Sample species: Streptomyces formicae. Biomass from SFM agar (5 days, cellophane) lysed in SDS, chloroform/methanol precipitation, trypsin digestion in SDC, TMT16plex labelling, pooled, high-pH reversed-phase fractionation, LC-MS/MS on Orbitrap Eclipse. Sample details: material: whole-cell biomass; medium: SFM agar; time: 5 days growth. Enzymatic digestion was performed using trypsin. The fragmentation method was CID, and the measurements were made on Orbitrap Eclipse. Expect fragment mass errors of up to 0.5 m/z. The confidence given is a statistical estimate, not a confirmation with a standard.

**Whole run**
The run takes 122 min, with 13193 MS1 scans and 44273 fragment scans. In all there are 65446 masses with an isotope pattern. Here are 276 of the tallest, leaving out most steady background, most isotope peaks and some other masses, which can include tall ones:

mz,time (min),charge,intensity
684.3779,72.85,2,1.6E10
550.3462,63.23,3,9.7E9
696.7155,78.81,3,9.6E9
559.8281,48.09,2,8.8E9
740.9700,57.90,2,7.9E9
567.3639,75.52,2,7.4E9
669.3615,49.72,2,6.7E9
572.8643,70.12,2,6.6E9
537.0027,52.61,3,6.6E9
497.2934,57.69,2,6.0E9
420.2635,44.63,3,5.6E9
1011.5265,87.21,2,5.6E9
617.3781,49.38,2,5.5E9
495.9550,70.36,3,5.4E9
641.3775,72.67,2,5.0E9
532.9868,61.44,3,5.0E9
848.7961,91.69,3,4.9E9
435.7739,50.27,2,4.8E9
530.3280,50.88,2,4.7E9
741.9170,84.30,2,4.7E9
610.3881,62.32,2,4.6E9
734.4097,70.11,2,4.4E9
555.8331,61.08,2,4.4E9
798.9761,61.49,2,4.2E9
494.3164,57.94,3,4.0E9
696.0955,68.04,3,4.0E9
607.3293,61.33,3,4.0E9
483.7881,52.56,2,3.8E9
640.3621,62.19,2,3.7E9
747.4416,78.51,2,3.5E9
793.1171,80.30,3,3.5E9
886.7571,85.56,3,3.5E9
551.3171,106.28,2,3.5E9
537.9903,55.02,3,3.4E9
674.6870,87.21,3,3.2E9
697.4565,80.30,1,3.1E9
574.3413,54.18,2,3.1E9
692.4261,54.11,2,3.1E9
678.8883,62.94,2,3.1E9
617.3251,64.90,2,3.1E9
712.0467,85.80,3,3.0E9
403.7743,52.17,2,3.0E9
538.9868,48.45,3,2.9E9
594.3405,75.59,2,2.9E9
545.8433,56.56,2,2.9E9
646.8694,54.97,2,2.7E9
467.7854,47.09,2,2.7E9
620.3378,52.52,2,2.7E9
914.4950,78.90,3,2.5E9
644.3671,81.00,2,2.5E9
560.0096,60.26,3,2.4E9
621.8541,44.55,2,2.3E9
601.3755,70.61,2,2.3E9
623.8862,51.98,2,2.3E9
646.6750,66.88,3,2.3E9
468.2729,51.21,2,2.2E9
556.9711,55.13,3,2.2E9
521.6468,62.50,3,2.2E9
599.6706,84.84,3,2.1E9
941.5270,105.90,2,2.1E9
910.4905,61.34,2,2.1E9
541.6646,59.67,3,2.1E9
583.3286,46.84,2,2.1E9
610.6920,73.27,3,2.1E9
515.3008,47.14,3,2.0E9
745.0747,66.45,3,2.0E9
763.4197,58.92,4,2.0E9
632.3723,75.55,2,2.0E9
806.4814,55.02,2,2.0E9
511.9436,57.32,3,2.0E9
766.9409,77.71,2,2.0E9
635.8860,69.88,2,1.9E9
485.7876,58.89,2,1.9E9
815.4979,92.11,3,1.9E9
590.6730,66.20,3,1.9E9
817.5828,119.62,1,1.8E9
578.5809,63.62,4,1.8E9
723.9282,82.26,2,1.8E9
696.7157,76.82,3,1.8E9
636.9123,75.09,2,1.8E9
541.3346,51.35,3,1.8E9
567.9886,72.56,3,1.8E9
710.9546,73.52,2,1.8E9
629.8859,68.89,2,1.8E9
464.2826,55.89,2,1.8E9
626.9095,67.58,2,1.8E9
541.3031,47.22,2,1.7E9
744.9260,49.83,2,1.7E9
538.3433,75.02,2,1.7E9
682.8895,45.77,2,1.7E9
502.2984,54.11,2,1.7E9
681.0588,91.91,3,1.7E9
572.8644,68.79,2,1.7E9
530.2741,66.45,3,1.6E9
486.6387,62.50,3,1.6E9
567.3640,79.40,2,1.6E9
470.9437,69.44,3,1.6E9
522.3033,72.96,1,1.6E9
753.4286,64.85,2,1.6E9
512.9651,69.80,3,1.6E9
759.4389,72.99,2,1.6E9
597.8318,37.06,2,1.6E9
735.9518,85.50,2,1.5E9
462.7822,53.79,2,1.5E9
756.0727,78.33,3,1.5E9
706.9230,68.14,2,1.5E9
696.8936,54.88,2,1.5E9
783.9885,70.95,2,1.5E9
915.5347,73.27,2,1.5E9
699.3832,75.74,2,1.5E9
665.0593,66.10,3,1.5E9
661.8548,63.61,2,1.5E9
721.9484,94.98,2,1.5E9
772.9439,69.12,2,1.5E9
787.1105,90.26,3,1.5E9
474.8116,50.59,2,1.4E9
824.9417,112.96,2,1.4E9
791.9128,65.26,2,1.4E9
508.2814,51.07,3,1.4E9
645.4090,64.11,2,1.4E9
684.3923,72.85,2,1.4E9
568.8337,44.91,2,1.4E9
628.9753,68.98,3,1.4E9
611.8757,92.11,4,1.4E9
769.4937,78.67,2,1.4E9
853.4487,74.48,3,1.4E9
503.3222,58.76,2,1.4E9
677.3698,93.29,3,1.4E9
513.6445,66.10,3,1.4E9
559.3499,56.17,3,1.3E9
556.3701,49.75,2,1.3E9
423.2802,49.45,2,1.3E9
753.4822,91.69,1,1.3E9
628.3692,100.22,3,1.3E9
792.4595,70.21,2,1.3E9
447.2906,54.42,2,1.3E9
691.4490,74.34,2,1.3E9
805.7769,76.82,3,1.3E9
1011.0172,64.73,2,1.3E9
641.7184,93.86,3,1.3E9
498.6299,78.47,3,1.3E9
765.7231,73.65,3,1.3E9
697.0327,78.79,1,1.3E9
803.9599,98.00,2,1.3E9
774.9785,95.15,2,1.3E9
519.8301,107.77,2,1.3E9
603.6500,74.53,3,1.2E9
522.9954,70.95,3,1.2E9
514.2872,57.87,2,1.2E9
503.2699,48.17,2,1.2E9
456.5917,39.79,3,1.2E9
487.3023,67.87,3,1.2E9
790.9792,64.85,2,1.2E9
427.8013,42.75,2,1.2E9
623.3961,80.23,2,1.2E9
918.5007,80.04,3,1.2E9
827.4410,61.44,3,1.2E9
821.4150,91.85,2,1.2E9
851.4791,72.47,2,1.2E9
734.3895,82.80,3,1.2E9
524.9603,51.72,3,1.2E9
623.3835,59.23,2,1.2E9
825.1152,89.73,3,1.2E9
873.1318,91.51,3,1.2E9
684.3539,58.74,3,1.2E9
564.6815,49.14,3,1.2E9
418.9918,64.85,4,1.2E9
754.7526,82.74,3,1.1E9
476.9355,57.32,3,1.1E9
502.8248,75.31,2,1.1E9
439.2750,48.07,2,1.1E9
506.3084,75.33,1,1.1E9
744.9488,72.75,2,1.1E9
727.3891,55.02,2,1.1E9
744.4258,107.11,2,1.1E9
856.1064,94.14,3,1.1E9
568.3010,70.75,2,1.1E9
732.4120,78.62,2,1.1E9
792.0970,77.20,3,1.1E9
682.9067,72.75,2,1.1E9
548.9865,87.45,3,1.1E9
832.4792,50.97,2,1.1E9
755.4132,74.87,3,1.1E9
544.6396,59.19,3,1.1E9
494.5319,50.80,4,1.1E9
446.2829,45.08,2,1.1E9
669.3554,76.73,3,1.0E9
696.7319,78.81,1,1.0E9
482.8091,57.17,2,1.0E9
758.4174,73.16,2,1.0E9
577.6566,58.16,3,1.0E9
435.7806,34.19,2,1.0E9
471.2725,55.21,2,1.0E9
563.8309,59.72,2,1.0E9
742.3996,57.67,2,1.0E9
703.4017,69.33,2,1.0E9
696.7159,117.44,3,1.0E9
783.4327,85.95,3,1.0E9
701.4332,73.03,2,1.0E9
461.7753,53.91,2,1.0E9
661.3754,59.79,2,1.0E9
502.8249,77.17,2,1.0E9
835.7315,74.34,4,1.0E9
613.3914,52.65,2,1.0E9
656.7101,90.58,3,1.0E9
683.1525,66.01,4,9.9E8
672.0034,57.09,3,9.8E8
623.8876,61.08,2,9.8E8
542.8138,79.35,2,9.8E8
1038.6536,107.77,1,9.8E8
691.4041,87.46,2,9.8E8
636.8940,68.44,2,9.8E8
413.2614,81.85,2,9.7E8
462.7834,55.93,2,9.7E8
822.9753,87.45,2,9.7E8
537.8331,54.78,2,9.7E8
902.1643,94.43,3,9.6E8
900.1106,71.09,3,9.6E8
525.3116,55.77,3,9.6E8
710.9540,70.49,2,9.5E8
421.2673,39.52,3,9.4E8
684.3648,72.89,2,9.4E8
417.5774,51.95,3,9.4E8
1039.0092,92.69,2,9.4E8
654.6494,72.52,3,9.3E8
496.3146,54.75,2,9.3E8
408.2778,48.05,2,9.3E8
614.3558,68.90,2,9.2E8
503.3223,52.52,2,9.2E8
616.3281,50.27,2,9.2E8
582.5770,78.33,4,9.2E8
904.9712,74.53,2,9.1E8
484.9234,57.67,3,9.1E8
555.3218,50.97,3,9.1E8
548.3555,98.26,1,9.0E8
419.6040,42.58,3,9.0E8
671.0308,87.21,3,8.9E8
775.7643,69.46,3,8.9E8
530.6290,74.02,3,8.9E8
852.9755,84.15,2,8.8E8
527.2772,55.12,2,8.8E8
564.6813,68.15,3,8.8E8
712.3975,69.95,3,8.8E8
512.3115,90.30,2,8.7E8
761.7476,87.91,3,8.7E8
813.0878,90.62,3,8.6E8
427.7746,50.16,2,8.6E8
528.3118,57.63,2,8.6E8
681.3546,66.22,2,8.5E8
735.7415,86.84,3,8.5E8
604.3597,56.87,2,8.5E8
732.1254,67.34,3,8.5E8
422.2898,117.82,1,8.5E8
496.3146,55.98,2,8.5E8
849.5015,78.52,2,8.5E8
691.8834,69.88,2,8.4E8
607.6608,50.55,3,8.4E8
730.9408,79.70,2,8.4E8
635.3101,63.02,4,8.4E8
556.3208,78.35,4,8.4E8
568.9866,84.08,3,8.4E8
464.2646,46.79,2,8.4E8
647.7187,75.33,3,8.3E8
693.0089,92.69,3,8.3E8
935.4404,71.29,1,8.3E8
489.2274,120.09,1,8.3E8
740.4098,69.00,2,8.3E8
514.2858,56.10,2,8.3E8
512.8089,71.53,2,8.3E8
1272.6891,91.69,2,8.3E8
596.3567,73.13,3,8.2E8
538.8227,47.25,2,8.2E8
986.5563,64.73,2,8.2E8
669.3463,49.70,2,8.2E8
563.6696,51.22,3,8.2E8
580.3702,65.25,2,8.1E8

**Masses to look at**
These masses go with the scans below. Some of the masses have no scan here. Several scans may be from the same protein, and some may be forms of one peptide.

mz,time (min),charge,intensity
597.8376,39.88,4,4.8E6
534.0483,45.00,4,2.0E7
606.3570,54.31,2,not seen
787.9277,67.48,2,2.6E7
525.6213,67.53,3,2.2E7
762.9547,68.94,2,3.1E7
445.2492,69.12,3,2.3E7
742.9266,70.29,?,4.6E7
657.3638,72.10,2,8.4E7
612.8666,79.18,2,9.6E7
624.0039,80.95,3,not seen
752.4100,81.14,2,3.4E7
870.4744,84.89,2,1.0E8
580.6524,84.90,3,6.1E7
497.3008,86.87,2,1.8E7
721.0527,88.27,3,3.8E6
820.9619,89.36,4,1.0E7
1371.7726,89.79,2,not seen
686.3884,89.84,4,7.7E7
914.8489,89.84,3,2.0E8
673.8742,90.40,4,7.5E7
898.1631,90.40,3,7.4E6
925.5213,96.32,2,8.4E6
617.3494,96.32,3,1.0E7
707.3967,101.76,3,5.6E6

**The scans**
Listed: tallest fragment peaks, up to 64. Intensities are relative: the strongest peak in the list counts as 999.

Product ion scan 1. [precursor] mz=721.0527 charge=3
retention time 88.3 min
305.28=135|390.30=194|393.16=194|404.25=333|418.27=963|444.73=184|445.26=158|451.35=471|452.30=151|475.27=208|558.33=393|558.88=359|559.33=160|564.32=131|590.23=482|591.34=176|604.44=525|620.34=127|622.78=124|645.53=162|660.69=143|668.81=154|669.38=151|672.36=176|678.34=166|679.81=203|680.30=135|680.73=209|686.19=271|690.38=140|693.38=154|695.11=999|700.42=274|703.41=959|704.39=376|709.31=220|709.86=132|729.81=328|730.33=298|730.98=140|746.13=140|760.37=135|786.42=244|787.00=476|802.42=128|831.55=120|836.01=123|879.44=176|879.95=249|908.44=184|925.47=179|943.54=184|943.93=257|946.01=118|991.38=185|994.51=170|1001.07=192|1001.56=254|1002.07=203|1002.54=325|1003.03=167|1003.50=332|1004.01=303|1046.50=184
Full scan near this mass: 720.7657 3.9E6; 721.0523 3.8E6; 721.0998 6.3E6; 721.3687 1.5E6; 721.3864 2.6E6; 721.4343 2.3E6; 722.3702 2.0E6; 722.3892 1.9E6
Annotation:
- y4, 404.25
- y6 +DA, 590.23
- y7 +L, 703.41
- y8 +V, 802.42
- y10 +DE, 1046.50
- b1 +[TMTpro]-I, 418.27
- b5, 760.37
- b6 +A, 831.55
- b8 +GN, 1002.54
- b9^2 +L, 558.33
- b11^2 +DE, 680.30
- b12^2 +V, 729.81
- b13^2 +L, 786.42
- b15^2 +DA, 879.95
- b16^2 +G, 908.44
- b17^2 +A, 943.54
- b18^2 +T, 994.51
- a1, 390.30
- y5 or b2, 475.27
- y6 iso1, 591.34
- y7 iso1, 704.39
Potential peptides:
1. [TMTpro]-IGGIDAGNLDEVLDAGATR 99%
From: Thiamine-phosphate synthase (thiE, A0A291Q6I7)

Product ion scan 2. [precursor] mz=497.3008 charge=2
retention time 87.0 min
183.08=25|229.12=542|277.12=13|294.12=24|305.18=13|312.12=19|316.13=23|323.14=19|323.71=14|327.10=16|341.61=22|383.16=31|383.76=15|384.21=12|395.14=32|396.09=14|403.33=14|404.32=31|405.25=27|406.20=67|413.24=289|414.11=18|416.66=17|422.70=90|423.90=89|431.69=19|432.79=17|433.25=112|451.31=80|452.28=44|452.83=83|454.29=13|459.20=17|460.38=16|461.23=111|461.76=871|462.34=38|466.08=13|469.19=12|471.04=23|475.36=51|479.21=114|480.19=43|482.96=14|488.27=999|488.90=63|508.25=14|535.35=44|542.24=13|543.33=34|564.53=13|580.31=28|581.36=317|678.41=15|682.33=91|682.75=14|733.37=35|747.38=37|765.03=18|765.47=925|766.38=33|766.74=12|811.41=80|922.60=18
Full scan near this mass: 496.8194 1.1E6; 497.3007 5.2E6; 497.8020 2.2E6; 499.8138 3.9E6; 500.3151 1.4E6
Annotation: none
Potential peptides: no reliable match

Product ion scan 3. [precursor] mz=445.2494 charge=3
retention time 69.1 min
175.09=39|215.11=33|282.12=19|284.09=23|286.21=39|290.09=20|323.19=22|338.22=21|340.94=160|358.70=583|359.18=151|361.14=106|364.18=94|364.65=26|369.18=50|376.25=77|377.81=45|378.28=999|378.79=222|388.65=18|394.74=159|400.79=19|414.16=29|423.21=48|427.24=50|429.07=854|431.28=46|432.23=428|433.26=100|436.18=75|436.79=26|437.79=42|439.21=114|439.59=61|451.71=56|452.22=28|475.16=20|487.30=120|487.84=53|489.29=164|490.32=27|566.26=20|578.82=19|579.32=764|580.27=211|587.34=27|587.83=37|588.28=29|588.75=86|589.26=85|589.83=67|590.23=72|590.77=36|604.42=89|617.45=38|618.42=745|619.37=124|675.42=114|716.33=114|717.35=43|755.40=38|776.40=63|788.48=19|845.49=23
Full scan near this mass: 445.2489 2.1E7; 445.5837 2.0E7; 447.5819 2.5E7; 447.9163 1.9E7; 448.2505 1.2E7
Annotation:
- y1 +R, 175.09
- y2 +W, 361.14
- y3 +A, 432.23
- y4 +F, 579.32
- y5 +H, 716.33
- y5^2, 358.70
- y6 +E, 845.49
- y6^2, 423.21
- b1 +[TMTpro]-A, 376.25
- b2 +L, 489.29
- b3 +E, 618.42
- b4 +H, 755.40
- b4^2, 378.28
- b5^2 +F, 451.71
- b6^2 +A, 487.30
- precursor-H2O^3, 439.21
- y3 iso1, 433.26
- b2 iso1, 490.32
- b3 iso1, 619.37
- y5 iso1, 717.35
Potential peptides:
1. [TMTpro]-ALEHFAWR 99%
From: Glycosyltransferase 2-like domain-containing protein (KY5_4303c, A0A291QC89)

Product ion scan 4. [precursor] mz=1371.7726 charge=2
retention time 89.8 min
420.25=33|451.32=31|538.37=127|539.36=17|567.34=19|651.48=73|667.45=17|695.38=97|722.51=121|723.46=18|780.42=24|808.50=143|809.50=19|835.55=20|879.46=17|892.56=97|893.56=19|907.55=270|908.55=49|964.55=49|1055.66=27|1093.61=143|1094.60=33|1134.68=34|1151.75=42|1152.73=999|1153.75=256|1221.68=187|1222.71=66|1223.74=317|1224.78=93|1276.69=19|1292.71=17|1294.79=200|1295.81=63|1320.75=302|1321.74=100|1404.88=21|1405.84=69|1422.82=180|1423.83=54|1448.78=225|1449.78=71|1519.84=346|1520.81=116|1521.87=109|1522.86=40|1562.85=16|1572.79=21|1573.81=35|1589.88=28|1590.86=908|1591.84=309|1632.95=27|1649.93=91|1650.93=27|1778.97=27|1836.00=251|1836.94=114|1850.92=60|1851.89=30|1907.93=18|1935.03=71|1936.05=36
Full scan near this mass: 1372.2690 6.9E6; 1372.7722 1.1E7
Annotation:
- y1 +K[TMTpro], 451.32
- y2 +S, 538.37
- y3 +I, 651.48
- y4 +A, 722.51
- y5 +I, 835.55
- y6 +G, 892.56
- y7 +Y, 1055.66
- y8 +P, 1152.73
- y9 +A, 1223.74
- y10 +A, 1294.79
- y11 +Q, 1422.82
- y12 +V, 1521.87
- y13 +Q, 1649.93
- y14 +E, 1778.97
- y15 +G, 1836.00
- y16 +V, 1935.03
- b1 +[TMTpro]-D, 420.25
- b2 +F, 567.34
- b3 +Q, 695.38
- b4 +L, 808.50
- b5 +V, 907.55
- b6 +G, 964.55
- b7 +E, 1093.61
- b8 +Q, 1221.68
- b9 +V, 1320.75
- b10 +Q, 1448.78
- b11 +A, 1519.84
- b12 +A, 1590.86
- b14 +PY, 1850.92
- b15 +G, 1907.93
- y8-H2O, 1134.68
- y10-H2O, 1276.69
- y11-H2O, 1404.88
- y11-NH3, 1405.84
- y13-NH3, 1632.95
- b12-H2O, 1572.79
- b12-NH3, 1573.81
- a3, 667.45
- a4, 780.42
- a9, 1292.71
- y4 iso1, 723.46
- b4 iso1, 809.50
- y6 iso1, 893.56
- b5 iso1, 908.55
- b7 iso1, 1094.60
- y8 iso1, 1153.75
- b8 iso1, 1222.71
- y9 iso1, 1224.78
- y10 iso1, 1295.81
- b9 iso1, 1321.74
- y11 iso1, 1423.83
- b10 iso1, 1449.78
- b11 iso1, 1520.81
- y12 iso1, 1522.86
- b12 iso1, 1591.84
- y13 iso1, 1650.93
- y15 iso1, 1836.94
- b14 iso1, 1851.89
- y16 iso1, 1936.05
Potential peptides:
1. [TMTpro]-DFQLVGEQVQAAPYGIAISK[TMTpro] 99%
From: Putative arginine/ornithine binding protein (KY5_5402c, A0A291QF40)

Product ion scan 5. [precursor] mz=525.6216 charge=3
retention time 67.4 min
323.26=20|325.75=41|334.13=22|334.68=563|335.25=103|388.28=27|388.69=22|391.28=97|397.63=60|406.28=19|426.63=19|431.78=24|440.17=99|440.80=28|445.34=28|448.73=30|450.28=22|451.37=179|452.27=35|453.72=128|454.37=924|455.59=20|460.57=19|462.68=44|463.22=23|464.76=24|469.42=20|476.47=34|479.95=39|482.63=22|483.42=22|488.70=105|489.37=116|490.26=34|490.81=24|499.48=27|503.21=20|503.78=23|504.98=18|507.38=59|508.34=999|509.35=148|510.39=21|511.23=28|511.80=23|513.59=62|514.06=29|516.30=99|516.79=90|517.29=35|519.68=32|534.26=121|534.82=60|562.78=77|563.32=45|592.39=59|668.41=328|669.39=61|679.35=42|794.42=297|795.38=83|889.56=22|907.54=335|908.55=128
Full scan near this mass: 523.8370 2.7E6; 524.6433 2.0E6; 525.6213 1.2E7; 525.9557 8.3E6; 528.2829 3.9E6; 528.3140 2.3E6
Annotation:
- y1 +K[TMTpro], 451.37
- y2 +G, 508.34
- y3 +C[Carbamidomethyl], 668.41
- y3^2, 334.68
- y4^2 +L, 391.28
- y5^2 +D, 448.73
- b1 +[TMTpro]-T, 406.28
- b2 +W, 592.39
- b3 +S, 679.35
- b4 +D, 794.42
- b5 +L, 907.54
- b5^2, 454.37
- b6^2 +C[Carbamidomethyl], 534.26
- b7^2 +G, 562.78
- y1 iso1, 452.27
- y2 iso1, 509.35
- y3 iso1, 669.39
- b4 iso1, 795.38
- b5 iso1, 908.55
Potential peptides:
1. [TMTpro]-TWSDLC[Carbamidomethyl]GK[TMTpro] 99%
From: Putative arginine/ornithine binding protein (KY5_5402c, A0A291QF40)

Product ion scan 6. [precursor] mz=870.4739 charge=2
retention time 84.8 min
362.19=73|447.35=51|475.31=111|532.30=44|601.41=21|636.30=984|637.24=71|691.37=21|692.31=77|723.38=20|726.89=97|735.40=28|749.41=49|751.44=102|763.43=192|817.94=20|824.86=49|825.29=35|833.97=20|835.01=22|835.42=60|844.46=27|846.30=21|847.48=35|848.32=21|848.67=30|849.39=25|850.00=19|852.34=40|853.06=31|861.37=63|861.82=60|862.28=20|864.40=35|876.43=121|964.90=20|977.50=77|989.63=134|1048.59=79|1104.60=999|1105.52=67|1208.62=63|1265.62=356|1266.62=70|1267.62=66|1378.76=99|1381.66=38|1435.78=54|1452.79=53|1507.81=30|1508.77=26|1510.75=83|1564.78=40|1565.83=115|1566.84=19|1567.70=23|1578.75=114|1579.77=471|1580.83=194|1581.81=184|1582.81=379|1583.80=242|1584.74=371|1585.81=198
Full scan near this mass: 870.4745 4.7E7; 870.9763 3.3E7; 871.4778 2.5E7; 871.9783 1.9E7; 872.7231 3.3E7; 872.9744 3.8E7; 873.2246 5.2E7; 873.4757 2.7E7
Annotation:
- y5, 636.30
- y6 +D, 751.44
- y7 +L, 864.40
- y8 +I, 977.50
- y9 +A, 1048.59
- y10 +C[Carbamidomethyl], 1208.62
- y11 +G, 1265.62
- y12 +I, 1378.76
- b1 +[TMTpro]-G, 362.19
- b2 +I, 475.31
- b3 +G, 532.30
- b4 +C[Carbamidomethyl], 692.31
- b5 +A, 763.43
- b6 +I, 876.43
- b7 +L, 989.63
- b8 +D, 1104.60
- b9 +Y, 1267.62
- b10 +N, 1381.66
- b11 +A, 1452.79
- b12 +L, 1565.83
- y7-NH3, 847.48
- b11-NH3, 1435.78
- a2, 447.35
- a5, 735.40
- precursor-H2O^2, 861.37
- y5 iso1, 637.24
- y7-NH3 iso1, 848.32
- b8 iso1, 1105.52
- y11 iso1, 1266.62
- b12 iso1, 1566.84
Potential peptides:
1. [TMTpro]-GIGC[Carbamidomethyl]AILDYNALR 99%
From: Endonuclease NucS (nucS, A0A291QGE5)

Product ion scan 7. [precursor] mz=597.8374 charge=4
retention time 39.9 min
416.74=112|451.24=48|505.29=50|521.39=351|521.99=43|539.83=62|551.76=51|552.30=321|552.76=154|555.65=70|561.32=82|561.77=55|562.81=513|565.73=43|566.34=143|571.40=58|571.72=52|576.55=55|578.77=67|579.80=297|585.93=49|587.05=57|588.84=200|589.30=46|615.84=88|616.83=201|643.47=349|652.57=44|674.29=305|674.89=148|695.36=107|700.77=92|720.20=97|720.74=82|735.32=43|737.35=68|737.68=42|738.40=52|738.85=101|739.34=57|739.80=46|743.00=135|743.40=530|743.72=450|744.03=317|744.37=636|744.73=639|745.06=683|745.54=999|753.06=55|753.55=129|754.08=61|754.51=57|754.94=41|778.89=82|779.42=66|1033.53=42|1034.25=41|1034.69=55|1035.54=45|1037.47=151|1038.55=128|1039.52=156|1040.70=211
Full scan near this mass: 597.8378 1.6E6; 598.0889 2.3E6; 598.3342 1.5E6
Annotation:
- y1 +K[TMTpro], 451.24
- y4^2 +TGK[TMTpro], 521.39
- y6^2 +ED, 643.47
- y7^2 +D, 700.77
- y9^2 +GV, 778.89
- y10^3 +E, 562.81
- b4^2, 416.74
- b7^2 +GVD, 552.30
- b8^2 +E, 616.83
- b9^2 +D, 674.29
- b11^2 +TG, 753.55
- b11-H2O^2, 744.37
Potential peptides:
1. [TMTpro]-NRQEGVDEDTGK[TMTpro]K[TMTpro] 99%
From: Putative arginine/ornithine binding protein (KY5_5402c, A0A291QF40)

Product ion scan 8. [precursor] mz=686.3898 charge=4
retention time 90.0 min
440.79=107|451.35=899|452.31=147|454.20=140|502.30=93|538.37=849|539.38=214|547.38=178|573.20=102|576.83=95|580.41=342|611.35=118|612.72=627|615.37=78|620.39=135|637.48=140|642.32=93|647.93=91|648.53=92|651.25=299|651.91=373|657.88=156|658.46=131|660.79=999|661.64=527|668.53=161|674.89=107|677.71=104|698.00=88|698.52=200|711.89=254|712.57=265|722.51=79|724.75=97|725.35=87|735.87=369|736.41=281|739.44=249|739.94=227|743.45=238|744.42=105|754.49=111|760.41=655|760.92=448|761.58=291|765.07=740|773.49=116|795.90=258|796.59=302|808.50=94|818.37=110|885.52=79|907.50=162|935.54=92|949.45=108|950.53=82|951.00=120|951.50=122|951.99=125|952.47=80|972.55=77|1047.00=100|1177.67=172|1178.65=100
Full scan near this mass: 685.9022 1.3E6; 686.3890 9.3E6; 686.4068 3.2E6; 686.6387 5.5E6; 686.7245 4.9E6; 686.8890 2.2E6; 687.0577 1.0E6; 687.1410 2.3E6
The same neutral mass as scan 4, in a different charge state and at about the same time. Shared peaks include that scan's b4, b5, y1, y2 and y4.
Annotation:
- y1 +K[TMTpro], 451.35
- y2 +S, 538.37
- y4 +AI, 722.51
- y9^2, 612.72
- y10^2 +A, 647.93
- y11^2 +Q, 711.89
- b4, 808.50
- b5 +V, 907.50
- b11^2, 760.41
- b12^2 +A, 795.90
- y1 iso1, 452.31
Potential peptides:
1. [TMTpro]-DFQLVGEQVQAAPYGIAISK[TMTpro] 99%
From: Putative arginine/ornithine binding protein (KY5_5402c, A0A291QF40)

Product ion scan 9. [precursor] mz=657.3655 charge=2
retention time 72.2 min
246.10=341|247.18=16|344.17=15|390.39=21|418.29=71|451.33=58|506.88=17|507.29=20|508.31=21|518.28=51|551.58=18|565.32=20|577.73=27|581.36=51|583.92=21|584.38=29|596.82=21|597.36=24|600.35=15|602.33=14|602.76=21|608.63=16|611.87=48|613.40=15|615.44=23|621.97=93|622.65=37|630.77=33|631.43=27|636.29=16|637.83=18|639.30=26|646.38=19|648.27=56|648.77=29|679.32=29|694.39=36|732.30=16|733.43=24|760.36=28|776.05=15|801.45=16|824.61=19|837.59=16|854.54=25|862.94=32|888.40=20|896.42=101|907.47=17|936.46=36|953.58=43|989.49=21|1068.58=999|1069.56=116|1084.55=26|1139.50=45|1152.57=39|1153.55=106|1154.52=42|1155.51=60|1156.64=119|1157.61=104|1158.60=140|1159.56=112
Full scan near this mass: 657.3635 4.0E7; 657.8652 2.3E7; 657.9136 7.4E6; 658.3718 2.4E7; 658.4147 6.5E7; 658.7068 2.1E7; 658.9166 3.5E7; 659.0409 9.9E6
Annotation:
- y2 +AR, 246.10
- y6, 733.43
- y7 +Y, 896.42
- b1 +[TMTpro]-L, 418.29
- b2 +Y, 581.36
- b3 +L, 694.39
- b4 +C[Carbamidomethyl], 854.54
- b5 +V, 953.58
- b6 +D, 1068.58
- b7 +A, 1139.50
- a1, 390.39
- b6 iso1, 1069.56
Potential peptides:
1. [TMTpro]-LYLC[Carbamidomethyl]VDAR 99%
From: Thiamine-phosphate synthase (thiE, A0A291Q6I7)

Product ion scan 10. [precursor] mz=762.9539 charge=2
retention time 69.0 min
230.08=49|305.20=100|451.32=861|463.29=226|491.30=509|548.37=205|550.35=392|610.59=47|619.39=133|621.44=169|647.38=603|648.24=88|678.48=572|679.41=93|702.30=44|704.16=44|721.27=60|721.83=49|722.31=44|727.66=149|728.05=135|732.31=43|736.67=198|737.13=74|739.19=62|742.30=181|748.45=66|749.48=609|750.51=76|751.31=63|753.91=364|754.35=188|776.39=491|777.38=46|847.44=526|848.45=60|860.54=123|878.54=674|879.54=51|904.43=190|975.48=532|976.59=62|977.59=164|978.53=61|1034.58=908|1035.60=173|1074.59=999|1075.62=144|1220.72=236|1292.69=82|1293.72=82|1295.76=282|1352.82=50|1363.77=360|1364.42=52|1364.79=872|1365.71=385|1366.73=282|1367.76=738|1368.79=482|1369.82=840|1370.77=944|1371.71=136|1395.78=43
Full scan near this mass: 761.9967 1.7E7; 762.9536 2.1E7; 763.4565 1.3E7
Annotation:
- y1 +K[TMTpro], 451.32
- y2 +V, 550.35
- y3 +A, 621.44
- y4 +G, 678.48
- y5 +A, 749.48
- y6 +E, 878.54
- y7 +V, 977.59
- y8 +G, 1034.58
- b1 +[TMTpro]-W, 491.30
- b2 +G, 548.37
- b3 +V, 647.38
- b4 +E, 776.39
- b5 +A, 847.44
- b6 +G, 904.43
- b7 +A, 975.48
- b8 +V, 1074.59
- y6-H2O, 860.54
- a1, 463.29
- a3, 619.39
- a4, 748.45
- precursor-H2O^2, 753.91
- b3 iso1, 648.24
- y4 iso1, 679.41
- y5 iso1, 750.51
- b4 iso1, 777.38
- b5 iso1, 848.45
- y6 iso1, 879.54
- b7 iso1, 976.59
- y7 iso1, 978.53
- y8 iso1, 1035.60
- b8 iso1, 1075.62
Potential peptides:
1. [TMTpro]-WGVEAGAVK[TMTpro] 99%
From: Putative arginine/ornithine binding protein (KY5_5402c, A0A291QF40)

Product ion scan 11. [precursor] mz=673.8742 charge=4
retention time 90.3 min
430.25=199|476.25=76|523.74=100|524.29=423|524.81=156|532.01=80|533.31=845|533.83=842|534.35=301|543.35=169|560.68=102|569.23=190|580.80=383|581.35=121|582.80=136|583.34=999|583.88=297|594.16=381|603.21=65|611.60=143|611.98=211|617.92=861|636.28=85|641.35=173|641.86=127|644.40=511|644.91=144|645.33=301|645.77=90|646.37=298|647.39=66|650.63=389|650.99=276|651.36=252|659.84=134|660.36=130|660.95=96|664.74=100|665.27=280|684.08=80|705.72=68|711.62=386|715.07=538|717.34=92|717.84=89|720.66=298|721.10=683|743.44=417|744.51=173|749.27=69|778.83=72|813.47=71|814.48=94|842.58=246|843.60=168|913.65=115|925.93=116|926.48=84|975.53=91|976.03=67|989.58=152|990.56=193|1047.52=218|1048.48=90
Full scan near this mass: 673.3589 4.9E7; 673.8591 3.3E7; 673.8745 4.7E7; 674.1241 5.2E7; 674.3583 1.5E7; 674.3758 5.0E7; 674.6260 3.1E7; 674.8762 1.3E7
Annotation:
- y4, 430.25
- y5 +L, 543.35
- y6 +T, 644.40
- y8 +VV, 842.58
- y9 +A, 913.65
- y20^3, 721.10
- b2 +[TMTpro]-LD, 533.31
- b6, 989.58
- b13^3, 594.16
- b19^3, 778.83
- a5, 814.48
- y17^3 or b14^3, 617.92
- y18^3 or b15^3, 650.63
- y7 or b4, 743.44
- y17^2 or b14^2, 925.93
- y18^2 or b15^2, 975.53
- y8 iso1, 843.60
Potential peptides:
1. [TMTpro]-LDIPVFHDDQHGTAVVTLAALR 99%
From: NADP-dependent malic enzyme (J4032_06795, A0ABY3WFC5)

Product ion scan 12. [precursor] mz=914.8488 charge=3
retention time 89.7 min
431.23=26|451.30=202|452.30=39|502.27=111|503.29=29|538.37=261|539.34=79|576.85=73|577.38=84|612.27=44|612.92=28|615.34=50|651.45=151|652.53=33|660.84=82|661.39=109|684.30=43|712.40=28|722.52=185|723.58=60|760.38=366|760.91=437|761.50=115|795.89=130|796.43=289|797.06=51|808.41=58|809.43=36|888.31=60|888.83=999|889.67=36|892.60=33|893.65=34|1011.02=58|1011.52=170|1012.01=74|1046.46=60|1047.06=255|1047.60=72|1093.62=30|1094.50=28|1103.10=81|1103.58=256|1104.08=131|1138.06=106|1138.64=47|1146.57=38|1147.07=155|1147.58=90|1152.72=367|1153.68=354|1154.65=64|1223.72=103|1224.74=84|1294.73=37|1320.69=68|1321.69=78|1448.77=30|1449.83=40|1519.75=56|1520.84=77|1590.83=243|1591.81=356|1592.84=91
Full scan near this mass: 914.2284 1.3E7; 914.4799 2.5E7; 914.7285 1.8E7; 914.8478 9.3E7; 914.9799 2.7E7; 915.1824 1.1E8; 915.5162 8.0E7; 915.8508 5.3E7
Same neutral mass as scan 8, at another charge and at about the same time. Shared peaks include scan 8's b4, b11^2, b12^2, y1, y2 and y4.
Annotation:
- y1 +K[TMTpro], 451.30
- y2 +S, 538.37
- y3 +I, 651.45
- y4 +A, 722.52
- y6 +GI, 892.60
- y8 +PY, 1152.72
- y8^2, 576.85
- y9 +A, 1223.72
- y10 +A, 1294.73
- y11^2 +Q, 712.40
- b4, 808.41
- b7 +VGE, 1093.62
- b9 +QV, 1320.69
- b9^2, 660.84
- b10 +Q, 1448.77
- b11 +A, 1519.75
- b11^2, 760.38
- b12 +A, 1590.83
- b12^2, 795.89
- b16^2, 1011.52
- b18^2 +AI, 1103.58
- b19^2 +S, 1147.07
- b19-H2O^2 or b19-NH3^2, 1138.06
- y1 iso1, 452.30
- y3 iso1, 652.53
- y4 iso1, 723.58
- b4 iso1, 809.43
- y9 iso1, 1224.74
Potential peptides:
1. [TMTpro]-DFQLVGEQVQAAPYGIAISK[TMTpro] 99%
From: Putative arginine/ornithine binding protein (KY5_5402c, A0A291QF40)

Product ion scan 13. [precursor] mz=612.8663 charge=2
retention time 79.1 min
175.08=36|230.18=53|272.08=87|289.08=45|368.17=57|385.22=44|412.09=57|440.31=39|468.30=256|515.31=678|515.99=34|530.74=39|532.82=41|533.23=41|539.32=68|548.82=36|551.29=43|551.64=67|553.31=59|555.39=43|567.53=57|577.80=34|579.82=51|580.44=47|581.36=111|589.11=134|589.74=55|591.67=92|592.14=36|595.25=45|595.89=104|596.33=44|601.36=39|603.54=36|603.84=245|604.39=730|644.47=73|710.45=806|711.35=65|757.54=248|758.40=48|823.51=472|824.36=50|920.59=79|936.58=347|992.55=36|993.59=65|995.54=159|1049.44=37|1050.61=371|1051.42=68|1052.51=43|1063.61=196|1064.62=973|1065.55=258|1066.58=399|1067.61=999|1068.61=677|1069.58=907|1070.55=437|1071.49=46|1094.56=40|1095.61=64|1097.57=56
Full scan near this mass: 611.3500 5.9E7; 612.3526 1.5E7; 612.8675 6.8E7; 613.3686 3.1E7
Annotation:
- y1 +R, 175.08
- y2 +N, 289.08
- y4 +LL, 515.31
- y5 +E, 644.47
- y6 +L, 757.54
- b1 +[TMTpro]-Y, 468.30
- b2 +L, 581.36
- b3 +E, 710.45
- b4 +L, 823.51
- b5 +L, 936.58
- b6 +N, 1050.61
- y2-NH3, 272.08
- y3-NH3, 385.22
- a1, 440.31
- a2, 553.31
- precursor-H2O^2, 603.84
- b3 iso1, 711.35
- y6 iso1, 758.40
- b4 iso1, 824.36
- b6 iso1, 1051.42
Potential peptides:
1. [TMTpro]-YLELLNR 99%
From: Endonuclease NucS (nucS, A0A291QGE5)

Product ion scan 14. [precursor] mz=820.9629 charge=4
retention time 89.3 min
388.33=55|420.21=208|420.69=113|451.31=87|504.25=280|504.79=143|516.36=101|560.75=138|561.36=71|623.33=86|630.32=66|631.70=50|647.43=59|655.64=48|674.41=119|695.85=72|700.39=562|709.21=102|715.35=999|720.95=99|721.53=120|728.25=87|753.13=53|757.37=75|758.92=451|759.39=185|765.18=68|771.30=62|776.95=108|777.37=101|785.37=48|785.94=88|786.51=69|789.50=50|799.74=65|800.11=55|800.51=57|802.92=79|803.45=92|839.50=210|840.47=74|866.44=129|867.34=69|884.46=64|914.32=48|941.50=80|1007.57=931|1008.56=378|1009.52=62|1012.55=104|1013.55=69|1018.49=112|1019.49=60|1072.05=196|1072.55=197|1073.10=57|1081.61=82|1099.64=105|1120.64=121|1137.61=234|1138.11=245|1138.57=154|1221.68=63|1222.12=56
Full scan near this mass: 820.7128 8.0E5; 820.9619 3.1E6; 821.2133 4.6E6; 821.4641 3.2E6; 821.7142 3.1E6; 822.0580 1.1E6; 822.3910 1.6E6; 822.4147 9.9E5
Annotation:
- y1 +K[TMTpro], 451.31
- y4 +TK[TMTpro]D, 1099.64
- y7^2 +GDQ, 700.39
- y14^2, 1072.55
- y14^3, 715.35
- b9, 839.50
- b9^2, 420.21
- b13, 1137.61
- b17^2, 789.50
- b20^2 +SGC[Carbamidomethyl], 941.50
- y4-H2O, 1081.61
- b22-H2O^2, 1018.49
- b9 iso1, 840.47
Potential peptides:
1. SRIAAVGAIAVAGTLLLSGC[Carbamidomethyl]GDQTK[TMTpro]DK[TMTpro] 40%
From: Putative arginine/ornithine binding protein (KY5_5402c, A0A291QF40), if the peptide is right

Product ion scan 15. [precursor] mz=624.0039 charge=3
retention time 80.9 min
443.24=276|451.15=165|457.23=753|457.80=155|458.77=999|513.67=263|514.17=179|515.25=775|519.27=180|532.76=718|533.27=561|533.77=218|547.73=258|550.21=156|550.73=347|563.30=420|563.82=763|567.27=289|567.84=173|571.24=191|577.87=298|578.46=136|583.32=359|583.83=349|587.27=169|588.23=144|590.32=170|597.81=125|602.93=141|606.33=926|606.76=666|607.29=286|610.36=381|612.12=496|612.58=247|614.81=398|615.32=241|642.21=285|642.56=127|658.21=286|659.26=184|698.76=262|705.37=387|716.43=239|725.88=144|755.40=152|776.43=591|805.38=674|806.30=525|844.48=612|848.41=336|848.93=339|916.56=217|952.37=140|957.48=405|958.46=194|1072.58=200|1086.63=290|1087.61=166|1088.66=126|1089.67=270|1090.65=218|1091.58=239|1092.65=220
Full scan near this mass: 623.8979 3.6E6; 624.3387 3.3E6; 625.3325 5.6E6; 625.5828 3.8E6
Annotation:
- y5, 587.27
- y6 +E, 716.43
- y7 +Q, 844.48
- y8 +L, 957.48
- y9^2 +H, 547.73
- y10^2 +A, 583.32
- y13^2 +GVE, 725.88
- b4, 705.37
- b5 +A, 776.43
- b7^2 +HL, 514.17
- b8^2 +Q, 577.87
- b9^2 +E, 642.56
- b11^2 +LL, 755.40
- b13^2 +AD, 848.93
- b6^2 or y4-NH3, 457.23
- y8 iso1, 958.46
Potential peptides:
1. [TMTpro]-DGVEAHLQELLADR 99%
From: Endonuclease NucS (nucS, A0A291QGE5)

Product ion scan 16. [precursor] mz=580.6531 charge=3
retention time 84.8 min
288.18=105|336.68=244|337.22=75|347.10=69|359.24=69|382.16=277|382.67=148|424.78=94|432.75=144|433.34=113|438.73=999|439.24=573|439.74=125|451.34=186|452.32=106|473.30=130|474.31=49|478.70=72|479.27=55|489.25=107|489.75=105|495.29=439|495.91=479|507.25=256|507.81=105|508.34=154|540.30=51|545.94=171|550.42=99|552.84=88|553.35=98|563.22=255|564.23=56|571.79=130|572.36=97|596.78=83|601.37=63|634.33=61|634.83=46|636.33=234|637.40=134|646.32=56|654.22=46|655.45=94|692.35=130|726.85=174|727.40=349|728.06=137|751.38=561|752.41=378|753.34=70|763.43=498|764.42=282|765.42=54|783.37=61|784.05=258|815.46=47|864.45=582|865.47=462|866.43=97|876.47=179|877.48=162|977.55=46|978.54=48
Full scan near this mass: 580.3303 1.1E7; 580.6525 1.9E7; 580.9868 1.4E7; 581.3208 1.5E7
The same neutral mass as scan 6, at another charge and at about the same time. Shared peaks include scan 6's b4, b5, b6, y5, y6, y7 and y8.
Annotation:
- y2 +LR, 288.18
- y3 +A, 359.24
- y4 +N, 473.30
- y5 +Y, 636.33
- y6 +D, 751.38
- y7 +L, 864.45
- y7^2, 432.75
- y8 +I, 977.55
- y8^2, 489.25
- b4, 692.35
- b5 +A, 763.43
- b6 +I, 876.47
- b6^2, 438.73
- b7^2 +L, 495.29
- b8^2 +D, 552.84
- b9^2 +Y, 634.33
- b11^2 +NA, 726.85
- b12^2 +L, 783.37
- y4 iso1, 474.31
- b5 iso1, 764.42
Potential peptides:
1. [TMTpro]-GIGC[Carbamidomethyl]AILDYNALR 99%
From: Endonuclease NucS (nucS, A0A291QGE5)

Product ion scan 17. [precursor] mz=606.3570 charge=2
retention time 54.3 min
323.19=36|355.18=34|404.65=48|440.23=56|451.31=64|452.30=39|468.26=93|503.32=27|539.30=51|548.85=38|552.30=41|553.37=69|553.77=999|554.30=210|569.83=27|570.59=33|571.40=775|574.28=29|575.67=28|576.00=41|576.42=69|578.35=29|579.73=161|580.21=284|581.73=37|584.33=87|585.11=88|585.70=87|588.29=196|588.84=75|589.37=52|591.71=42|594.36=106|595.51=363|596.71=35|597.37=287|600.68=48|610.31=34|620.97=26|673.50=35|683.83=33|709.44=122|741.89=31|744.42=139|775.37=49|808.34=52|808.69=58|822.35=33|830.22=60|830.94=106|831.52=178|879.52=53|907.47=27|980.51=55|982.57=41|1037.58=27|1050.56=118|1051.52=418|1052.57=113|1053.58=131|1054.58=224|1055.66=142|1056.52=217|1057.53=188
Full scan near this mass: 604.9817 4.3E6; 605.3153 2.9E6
Annotation:
- y5, 503.32
- y7 +AV, 673.50
- y8 +A, 744.42
- b1 +[TMTpro]-Y, 468.26
- b2 +A, 539.30
- b3 +A, 610.31
- b4 +V, 709.44
- b5 +V, 808.34
- b6 +A, 879.52
- b7 +T, 980.51
- b8 +G, 1037.58
- y6-H2O, 584.33
- a1, 440.23
- precursor-H2O^2, 597.37
Potential peptides:
1. [TMTpro]-YAAVVATGR 90%
From: NADP-dependent malic enzyme (J4032_06795, A0ABY3WFC5)

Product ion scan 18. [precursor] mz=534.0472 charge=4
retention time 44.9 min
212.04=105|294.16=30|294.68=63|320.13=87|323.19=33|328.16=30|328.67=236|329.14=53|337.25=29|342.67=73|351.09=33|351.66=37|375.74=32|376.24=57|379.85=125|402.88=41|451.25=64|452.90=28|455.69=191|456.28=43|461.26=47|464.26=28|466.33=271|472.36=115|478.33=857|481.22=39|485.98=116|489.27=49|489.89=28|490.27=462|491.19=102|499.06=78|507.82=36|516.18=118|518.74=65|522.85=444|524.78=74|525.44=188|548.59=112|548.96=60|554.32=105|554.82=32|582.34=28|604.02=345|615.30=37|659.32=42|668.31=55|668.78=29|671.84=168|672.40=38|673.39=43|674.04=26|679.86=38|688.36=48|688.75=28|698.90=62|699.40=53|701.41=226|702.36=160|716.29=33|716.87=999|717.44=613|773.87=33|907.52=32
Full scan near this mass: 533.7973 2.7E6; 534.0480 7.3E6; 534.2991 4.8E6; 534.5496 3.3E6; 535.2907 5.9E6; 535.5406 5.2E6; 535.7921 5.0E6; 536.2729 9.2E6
Annotation:
- y1 +K[TMTpro], 451.25
- y4^2 +VAH, 379.85
- y6^2 +PD, 485.98
- y7^2 +H, 554.32
- y8^2 +V, 604.02
- y10^2 +PE, 716.87
- y10^3, 478.33
- b1 +[TMTpro]-A, 376.24
- b2 +N, 490.27
- b4 +PN, 701.41
- b8^2, 582.34
- b10^2 +PD, 688.36
- b2-H2O or y10-H2O^3, 472.36
- b2 iso1, 491.19
Potential peptides:
1. [TMTpro]-ANPNPEVHPDVAHK[TMTpro] 99%
From: NADP-dependent malic enzyme (J4032_06795, A0ABY3WFC5)

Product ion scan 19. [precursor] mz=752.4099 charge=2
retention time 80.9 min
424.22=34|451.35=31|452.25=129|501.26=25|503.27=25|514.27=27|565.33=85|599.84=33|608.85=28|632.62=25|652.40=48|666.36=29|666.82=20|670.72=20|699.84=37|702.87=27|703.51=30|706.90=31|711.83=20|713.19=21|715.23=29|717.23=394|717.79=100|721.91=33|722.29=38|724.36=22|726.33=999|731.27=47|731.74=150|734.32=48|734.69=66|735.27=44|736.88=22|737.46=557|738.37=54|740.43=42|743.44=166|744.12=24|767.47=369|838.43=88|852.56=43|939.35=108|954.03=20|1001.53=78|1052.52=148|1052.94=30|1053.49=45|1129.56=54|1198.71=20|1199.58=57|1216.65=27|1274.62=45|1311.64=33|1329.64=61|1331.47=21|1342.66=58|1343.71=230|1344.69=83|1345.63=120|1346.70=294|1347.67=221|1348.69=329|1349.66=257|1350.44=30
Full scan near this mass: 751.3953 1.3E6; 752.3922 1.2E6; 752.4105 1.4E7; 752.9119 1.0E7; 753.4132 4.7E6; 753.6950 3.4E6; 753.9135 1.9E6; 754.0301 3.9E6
Annotation:
- y4, 503.27
- y5 +Y, 666.36
- y6 +A, 737.46
- y8 +SD, 939.35
- y9 +L, 1052.52
- b1 +[TMTpro]-F, 452.25
- b2 +L, 565.33
- b3 +S, 652.40
- b4 +D, 767.47
- b5 +A, 838.43
- b6 +Y, 1001.53
- b7 +Q, 1129.56
- b8 +S, 1216.65
- b9 +L, 1329.64
- b8-NH3, 1199.58
- b9-H2O, 1311.64
- a1, 424.22
- precursor-H2O^2, 743.44
- y6 iso1, 738.37
Potential peptides:
1. [TMTpro]-FLSDAYQSLR 99%
From: Glycosyltransferase 2-like domain-containing protein (KY5_4303c, A0A291QC89)

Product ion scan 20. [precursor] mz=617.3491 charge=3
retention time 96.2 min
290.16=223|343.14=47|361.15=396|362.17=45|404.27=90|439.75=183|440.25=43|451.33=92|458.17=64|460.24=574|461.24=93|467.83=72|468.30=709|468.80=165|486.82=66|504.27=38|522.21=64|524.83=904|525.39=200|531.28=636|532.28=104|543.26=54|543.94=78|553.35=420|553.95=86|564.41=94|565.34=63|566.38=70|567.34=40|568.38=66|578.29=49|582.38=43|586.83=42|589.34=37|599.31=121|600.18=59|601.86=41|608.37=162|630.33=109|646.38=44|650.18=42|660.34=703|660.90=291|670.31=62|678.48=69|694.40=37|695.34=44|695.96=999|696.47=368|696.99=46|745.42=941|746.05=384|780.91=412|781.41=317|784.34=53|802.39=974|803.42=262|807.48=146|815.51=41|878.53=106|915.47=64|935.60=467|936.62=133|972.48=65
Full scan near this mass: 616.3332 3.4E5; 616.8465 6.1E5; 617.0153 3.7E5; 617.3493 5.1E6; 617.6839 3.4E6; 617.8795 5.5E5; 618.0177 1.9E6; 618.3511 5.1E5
Annotation:
- y2 +DR, 290.16
- y3 +A, 361.15
- y4 +V, 460.24
- y5 +A, 531.28
- y6 +V, 630.33
- y8 +GD, 802.39
- y9 +I, 915.47
- y9^2, 458.17
- y10 +G, 972.48
- y10^2, 486.82
- y11^2 +A, 522.21
- y12^2 +E, 586.83
- b3 +[TMTpro]-FLL, 678.48
- b4 +E, 807.48
- b4^2, 404.27
- b5 +A, 878.53
- b5^2, 439.75
- b6 +G, 935.60
- b7^2 +I, 524.83
- b8^2 +G, 553.35
- b10^2 +DV, 660.34
- b11^2 +A, 695.96
- b13^2 +VA, 780.91
- y3-H2O, 343.14
- b9-H2O^2, 601.86
- y7 or b12^2, 745.42
- y3 iso1, 362.17
- y4 iso1, 461.24
- y5 iso1, 532.28
- y8 iso1, 803.42
- b6 iso1, 936.62
Potential peptides:
1. [TMTpro]-FLLEAGIGDVAVADR 50%
2. [TMTpro]-FLLEAGLGDVAVADR 50%
The I/L forms fit the peaks equally well.
From: NADP-dependent malic enzyme (J4032_06795, A0ABY3WFC5)

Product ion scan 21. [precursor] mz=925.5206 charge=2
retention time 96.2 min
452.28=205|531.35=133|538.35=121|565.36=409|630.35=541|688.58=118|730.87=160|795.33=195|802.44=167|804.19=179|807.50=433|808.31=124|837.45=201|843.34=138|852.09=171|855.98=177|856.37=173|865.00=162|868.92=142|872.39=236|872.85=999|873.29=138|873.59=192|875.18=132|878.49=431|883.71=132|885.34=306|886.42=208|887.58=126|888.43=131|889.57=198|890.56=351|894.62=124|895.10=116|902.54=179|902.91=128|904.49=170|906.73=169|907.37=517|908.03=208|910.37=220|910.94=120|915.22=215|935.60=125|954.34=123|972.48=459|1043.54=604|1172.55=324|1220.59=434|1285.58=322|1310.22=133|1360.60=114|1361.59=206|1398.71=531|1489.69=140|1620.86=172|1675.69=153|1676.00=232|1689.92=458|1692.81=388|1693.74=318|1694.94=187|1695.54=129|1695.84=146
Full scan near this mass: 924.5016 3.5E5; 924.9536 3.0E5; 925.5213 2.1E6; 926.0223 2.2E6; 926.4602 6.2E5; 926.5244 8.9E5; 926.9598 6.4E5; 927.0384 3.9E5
Annotation:
- y5, 531.35
- y6 +V, 630.35
- y8 +GD, 802.44
- y10 +GI, 972.48
- y11 +A, 1043.54
- y12 +E, 1172.55
- y13 +L, 1285.58
- y14 +L, 1398.71
- b1 +[TMTpro]-F, 452.28
- b2 +L, 565.36
- b4 +LE, 807.50
- b5 +A, 878.49
- b6 +G, 935.60
- b9 +IGD, 1220.59
- b12 +VAV, 1489.69
- b14 +AD, 1676.00
- b4 iso1, 808.31
Potential peptides:
1. [TMTpro]-FLLEAGIGDVAVADR 50%
2. [TMTpro]-FLLEAGLGDVAVADR 50%
The I/L forms fit the peaks equally well.
From: NADP-dependent malic enzyme (J4032_06795, A0ABY3WFC5)

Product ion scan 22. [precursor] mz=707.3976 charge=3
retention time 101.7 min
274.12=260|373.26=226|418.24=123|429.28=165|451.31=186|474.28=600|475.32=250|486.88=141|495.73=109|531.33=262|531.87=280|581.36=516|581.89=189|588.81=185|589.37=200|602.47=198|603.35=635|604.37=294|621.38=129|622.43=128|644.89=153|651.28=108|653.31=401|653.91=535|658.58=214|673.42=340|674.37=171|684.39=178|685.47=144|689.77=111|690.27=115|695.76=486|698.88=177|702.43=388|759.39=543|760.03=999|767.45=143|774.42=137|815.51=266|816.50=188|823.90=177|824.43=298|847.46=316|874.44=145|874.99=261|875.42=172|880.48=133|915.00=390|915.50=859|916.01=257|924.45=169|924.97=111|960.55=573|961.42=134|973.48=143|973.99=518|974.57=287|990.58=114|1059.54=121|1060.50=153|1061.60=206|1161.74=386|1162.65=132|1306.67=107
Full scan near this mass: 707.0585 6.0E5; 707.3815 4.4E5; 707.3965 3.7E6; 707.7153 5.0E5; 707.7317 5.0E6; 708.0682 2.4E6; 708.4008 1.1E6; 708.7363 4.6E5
Annotation:
- y2 +VR, 274.12
- y3 +V, 373.26
- y4 +T, 474.28
- y5 +E, 603.35
- y6 +V, 702.43
- y7 +I, 815.51
- y9 +DE, 1059.54
- y14^2, 760.03
- b1 +[TMTpro]-I, 418.24
- b3 +AL, 602.47
- b4 +A, 673.42
- b5 +T, 774.42
- b6 +T, 875.42
- b7 +D, 990.58
- b8 +A, 1061.60
- b8^2, 531.33
- b9^2 +D, 588.81
- b10^2 +E, 653.31
- b12^2 +IV, 759.39
- b13^2 +E, 824.43
- b14^2 +T, 874.44
- b15^2 +V, 924.45
- b16^2 +V, 973.99
- y6-H2O, 684.39
- b15-H2O^2, 915.00
- y4 iso1, 475.32
- y5 iso1, 604.37
- b4 iso1, 674.37
Potential peptides:
1. [TMTpro]-IALATTDADEIVETVVR 99%
From: NADP-dependent malic enzyme (J4032_06795, A0ABY3WFC5)

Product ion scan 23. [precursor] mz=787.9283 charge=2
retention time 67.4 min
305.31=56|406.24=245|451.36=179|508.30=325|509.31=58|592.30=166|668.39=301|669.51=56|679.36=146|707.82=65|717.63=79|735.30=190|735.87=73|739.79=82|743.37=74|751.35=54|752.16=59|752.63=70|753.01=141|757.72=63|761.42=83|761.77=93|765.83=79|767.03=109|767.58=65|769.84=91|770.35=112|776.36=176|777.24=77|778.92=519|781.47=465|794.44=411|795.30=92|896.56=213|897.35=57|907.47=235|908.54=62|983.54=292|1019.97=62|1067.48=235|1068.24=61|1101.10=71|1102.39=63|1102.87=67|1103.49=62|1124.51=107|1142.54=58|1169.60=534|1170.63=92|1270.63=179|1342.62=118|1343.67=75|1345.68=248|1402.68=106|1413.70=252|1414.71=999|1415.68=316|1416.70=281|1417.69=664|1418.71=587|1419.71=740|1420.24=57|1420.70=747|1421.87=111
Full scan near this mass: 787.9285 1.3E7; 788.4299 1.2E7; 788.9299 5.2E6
Same neutral mass as scan 5, in a different charge state and at about the same time. Shared peaks include that scan's b1, b2, b3, b4, b5, y1, y2 and y3.
Annotation:
- y1 +K[TMTpro], 451.36
- y2 +G, 508.30
- y3 +C[Carbamidomethyl], 668.39
- y4 +L, 781.47
- y5 +D, 896.56
- y6 +S, 983.54
- y7 +W, 1169.60
- b1 +[TMTpro]-T, 406.24
- b2 +W, 592.30
- b3 +S, 679.36
- b4 +D, 794.44
- b5 +L, 907.47
- b6 +C[Carbamidomethyl], 1067.48
- b7 +G, 1124.51
- b4-H2O, 776.36
- precursor-H2O^2, 778.92
- y2 iso1, 509.31
- y3 iso1, 669.51
- b4-H2O iso1, 777.24
- b4 iso1, 795.30
- b5 iso1, 908.54
- y7 iso1, 1170.63
Potential peptides:
1. [TMTpro]-TWSDLC[Carbamidomethyl]GK[TMTpro] 99%
From: Putative arginine/ornithine binding protein (KY5_5402c, A0A291QF40)

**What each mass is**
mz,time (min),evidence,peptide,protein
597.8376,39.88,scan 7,[TMTpro]-NRQEGVDEDTGK[TMTpro]K[TMTpro],Putative arginine/ornithine binding protein (A0A291QF40)
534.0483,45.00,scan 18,[TMTpro]-ANPNPEVHPDVAHK[TMTpro],NADP-dependent malic enzyme (A0ABY3WFC5)
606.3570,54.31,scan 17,[TMTpro]-YAAVVATGR,NADP-dependent malic enzyme (A0ABY3WFC5)
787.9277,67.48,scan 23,[TMTpro]-TWSDLC[Carbamidomethyl]GK[TMTpro],Putative arginine/ornithine binding protein (A0A291QF40)
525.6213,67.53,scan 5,[TMTpro]-TWSDLC[Carbamidomethyl]GK[TMTpro],Putative arginine/ornithine binding protein (A0A291QF40)
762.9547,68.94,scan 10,[TMTpro]-WGVEAGAVK[TMTpro],Putative arginine/ornithine binding protein (A0A291QF40)
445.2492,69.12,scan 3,[TMTpro]-ALEHFAWR,Glycosyltransferase 2-like domain-containing protein (A0A291QC89)
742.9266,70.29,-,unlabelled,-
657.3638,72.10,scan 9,[TMTpro]-LYLC[Carbamidomethyl]VDAR,thiE
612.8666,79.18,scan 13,[TMTpro]-YLELLNR,nucS
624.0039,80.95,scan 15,[TMTpro]-DGVEAHLQELLADR,nucS
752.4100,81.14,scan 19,[TMTpro]-FLSDAYQSLR,Glycosyltransferase 2-like domain-containing protein (A0A291QC89)
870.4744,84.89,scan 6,[TMTpro]-GIGC[Carbamidomethyl]AILDYNALR,nucS
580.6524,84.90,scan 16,[TMTpro]-GIGC[Carbamidomethyl]AILDYNALR,nucS
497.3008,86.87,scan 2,unlabelled,-
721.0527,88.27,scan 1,[TMTpro]-IGGIDAGNLDEVLDAGATR,thiE
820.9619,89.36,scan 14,SRIAAVGAIAVAGTLLLSGC[Carbamidomethyl]GDQTK[TMTpro]DK[TMTpro] (only a guess),"Putative arginine/ornithine binding protein (A0A291QF40), if the peptide is right"
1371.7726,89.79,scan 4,[TMTpro]-DFQLVGEQVQAAPYGIAISK[TMTpro],Putative arginine/ornithine binding protein (A0A291QF40)
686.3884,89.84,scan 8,[TMTpro]-DFQLVGEQVQAAPYGIAISK[TMTpro],Putative arginine/ornithine binding protein (A0A291QF40)
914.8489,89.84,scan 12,[TMTpro]-DFQLVGEQVQAAPYGIAISK[TMTpro],Putative arginine/ornithine binding protein (A0A291QF40)
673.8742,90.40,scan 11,[TMTpro]-LDIPVFHDDQHGTAVVTLAALR,NADP-dependent malic enzyme (A0ABY3WFC5)
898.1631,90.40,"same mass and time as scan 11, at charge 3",[TMTpro]-LDIPVFHDDQHGTAVVTLAALR,NADP-dependent malic enzyme (A0ABY3WFC5)
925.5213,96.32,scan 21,[TMTpro]-FLLEAGIGDVAVADR (I or L uncertain),NADP-dependent malic enzyme (A0ABY3WFC5)
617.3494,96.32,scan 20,[TMTpro]-FLLEAGIGDVAVADR (I or L uncertain),NADP-dependent malic enzyme (A0ABY3WFC5)
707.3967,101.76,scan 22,[TMTpro]-IALATTDADEIVETVVR,NADP-dependent malic enzyme (A0ABY3WFC5)

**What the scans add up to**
- Scans 1 and 9: 2 peptides of Thiamine-phosphate synthase (thiE, A0A291Q6I7). These scans cover residues 15-22 and 174-192 of its 222 residues.
- Scans 3 and 19: 2 peptides of Glycosyltransferase 2-like domain-containing protein (KY5_4303c, A0A291QC89). These scans cover residues 18-27 and 240-247 of its 253 residues.
- Scans 4, 5, 7, 8, 10, 12 and 23: 4 peptides of Putative arginine/ornithine binding protein (KY5_5402c, A0A291QF40). These scans cover residues 137-149, 178-185, 254-273 and 302-310 of its 318 residues. Scan 14 may belong here too.
- Scans 6, 13, 15 and 16: 3 peptides of Endonuclease NucS (nucS, A0A291QGE5). These scans cover residues 101-114, 167-173 and 201-213 of its 223 residues.
- Scans 11, 17, 18, 20, 21 and 22: 5 peptides of NADP-dependent malic enzyme (J4032_06795, A0ABY3WFC5). These scans cover residues 127-143, 172-193, 223-237 and 304-326 of its 408 residues.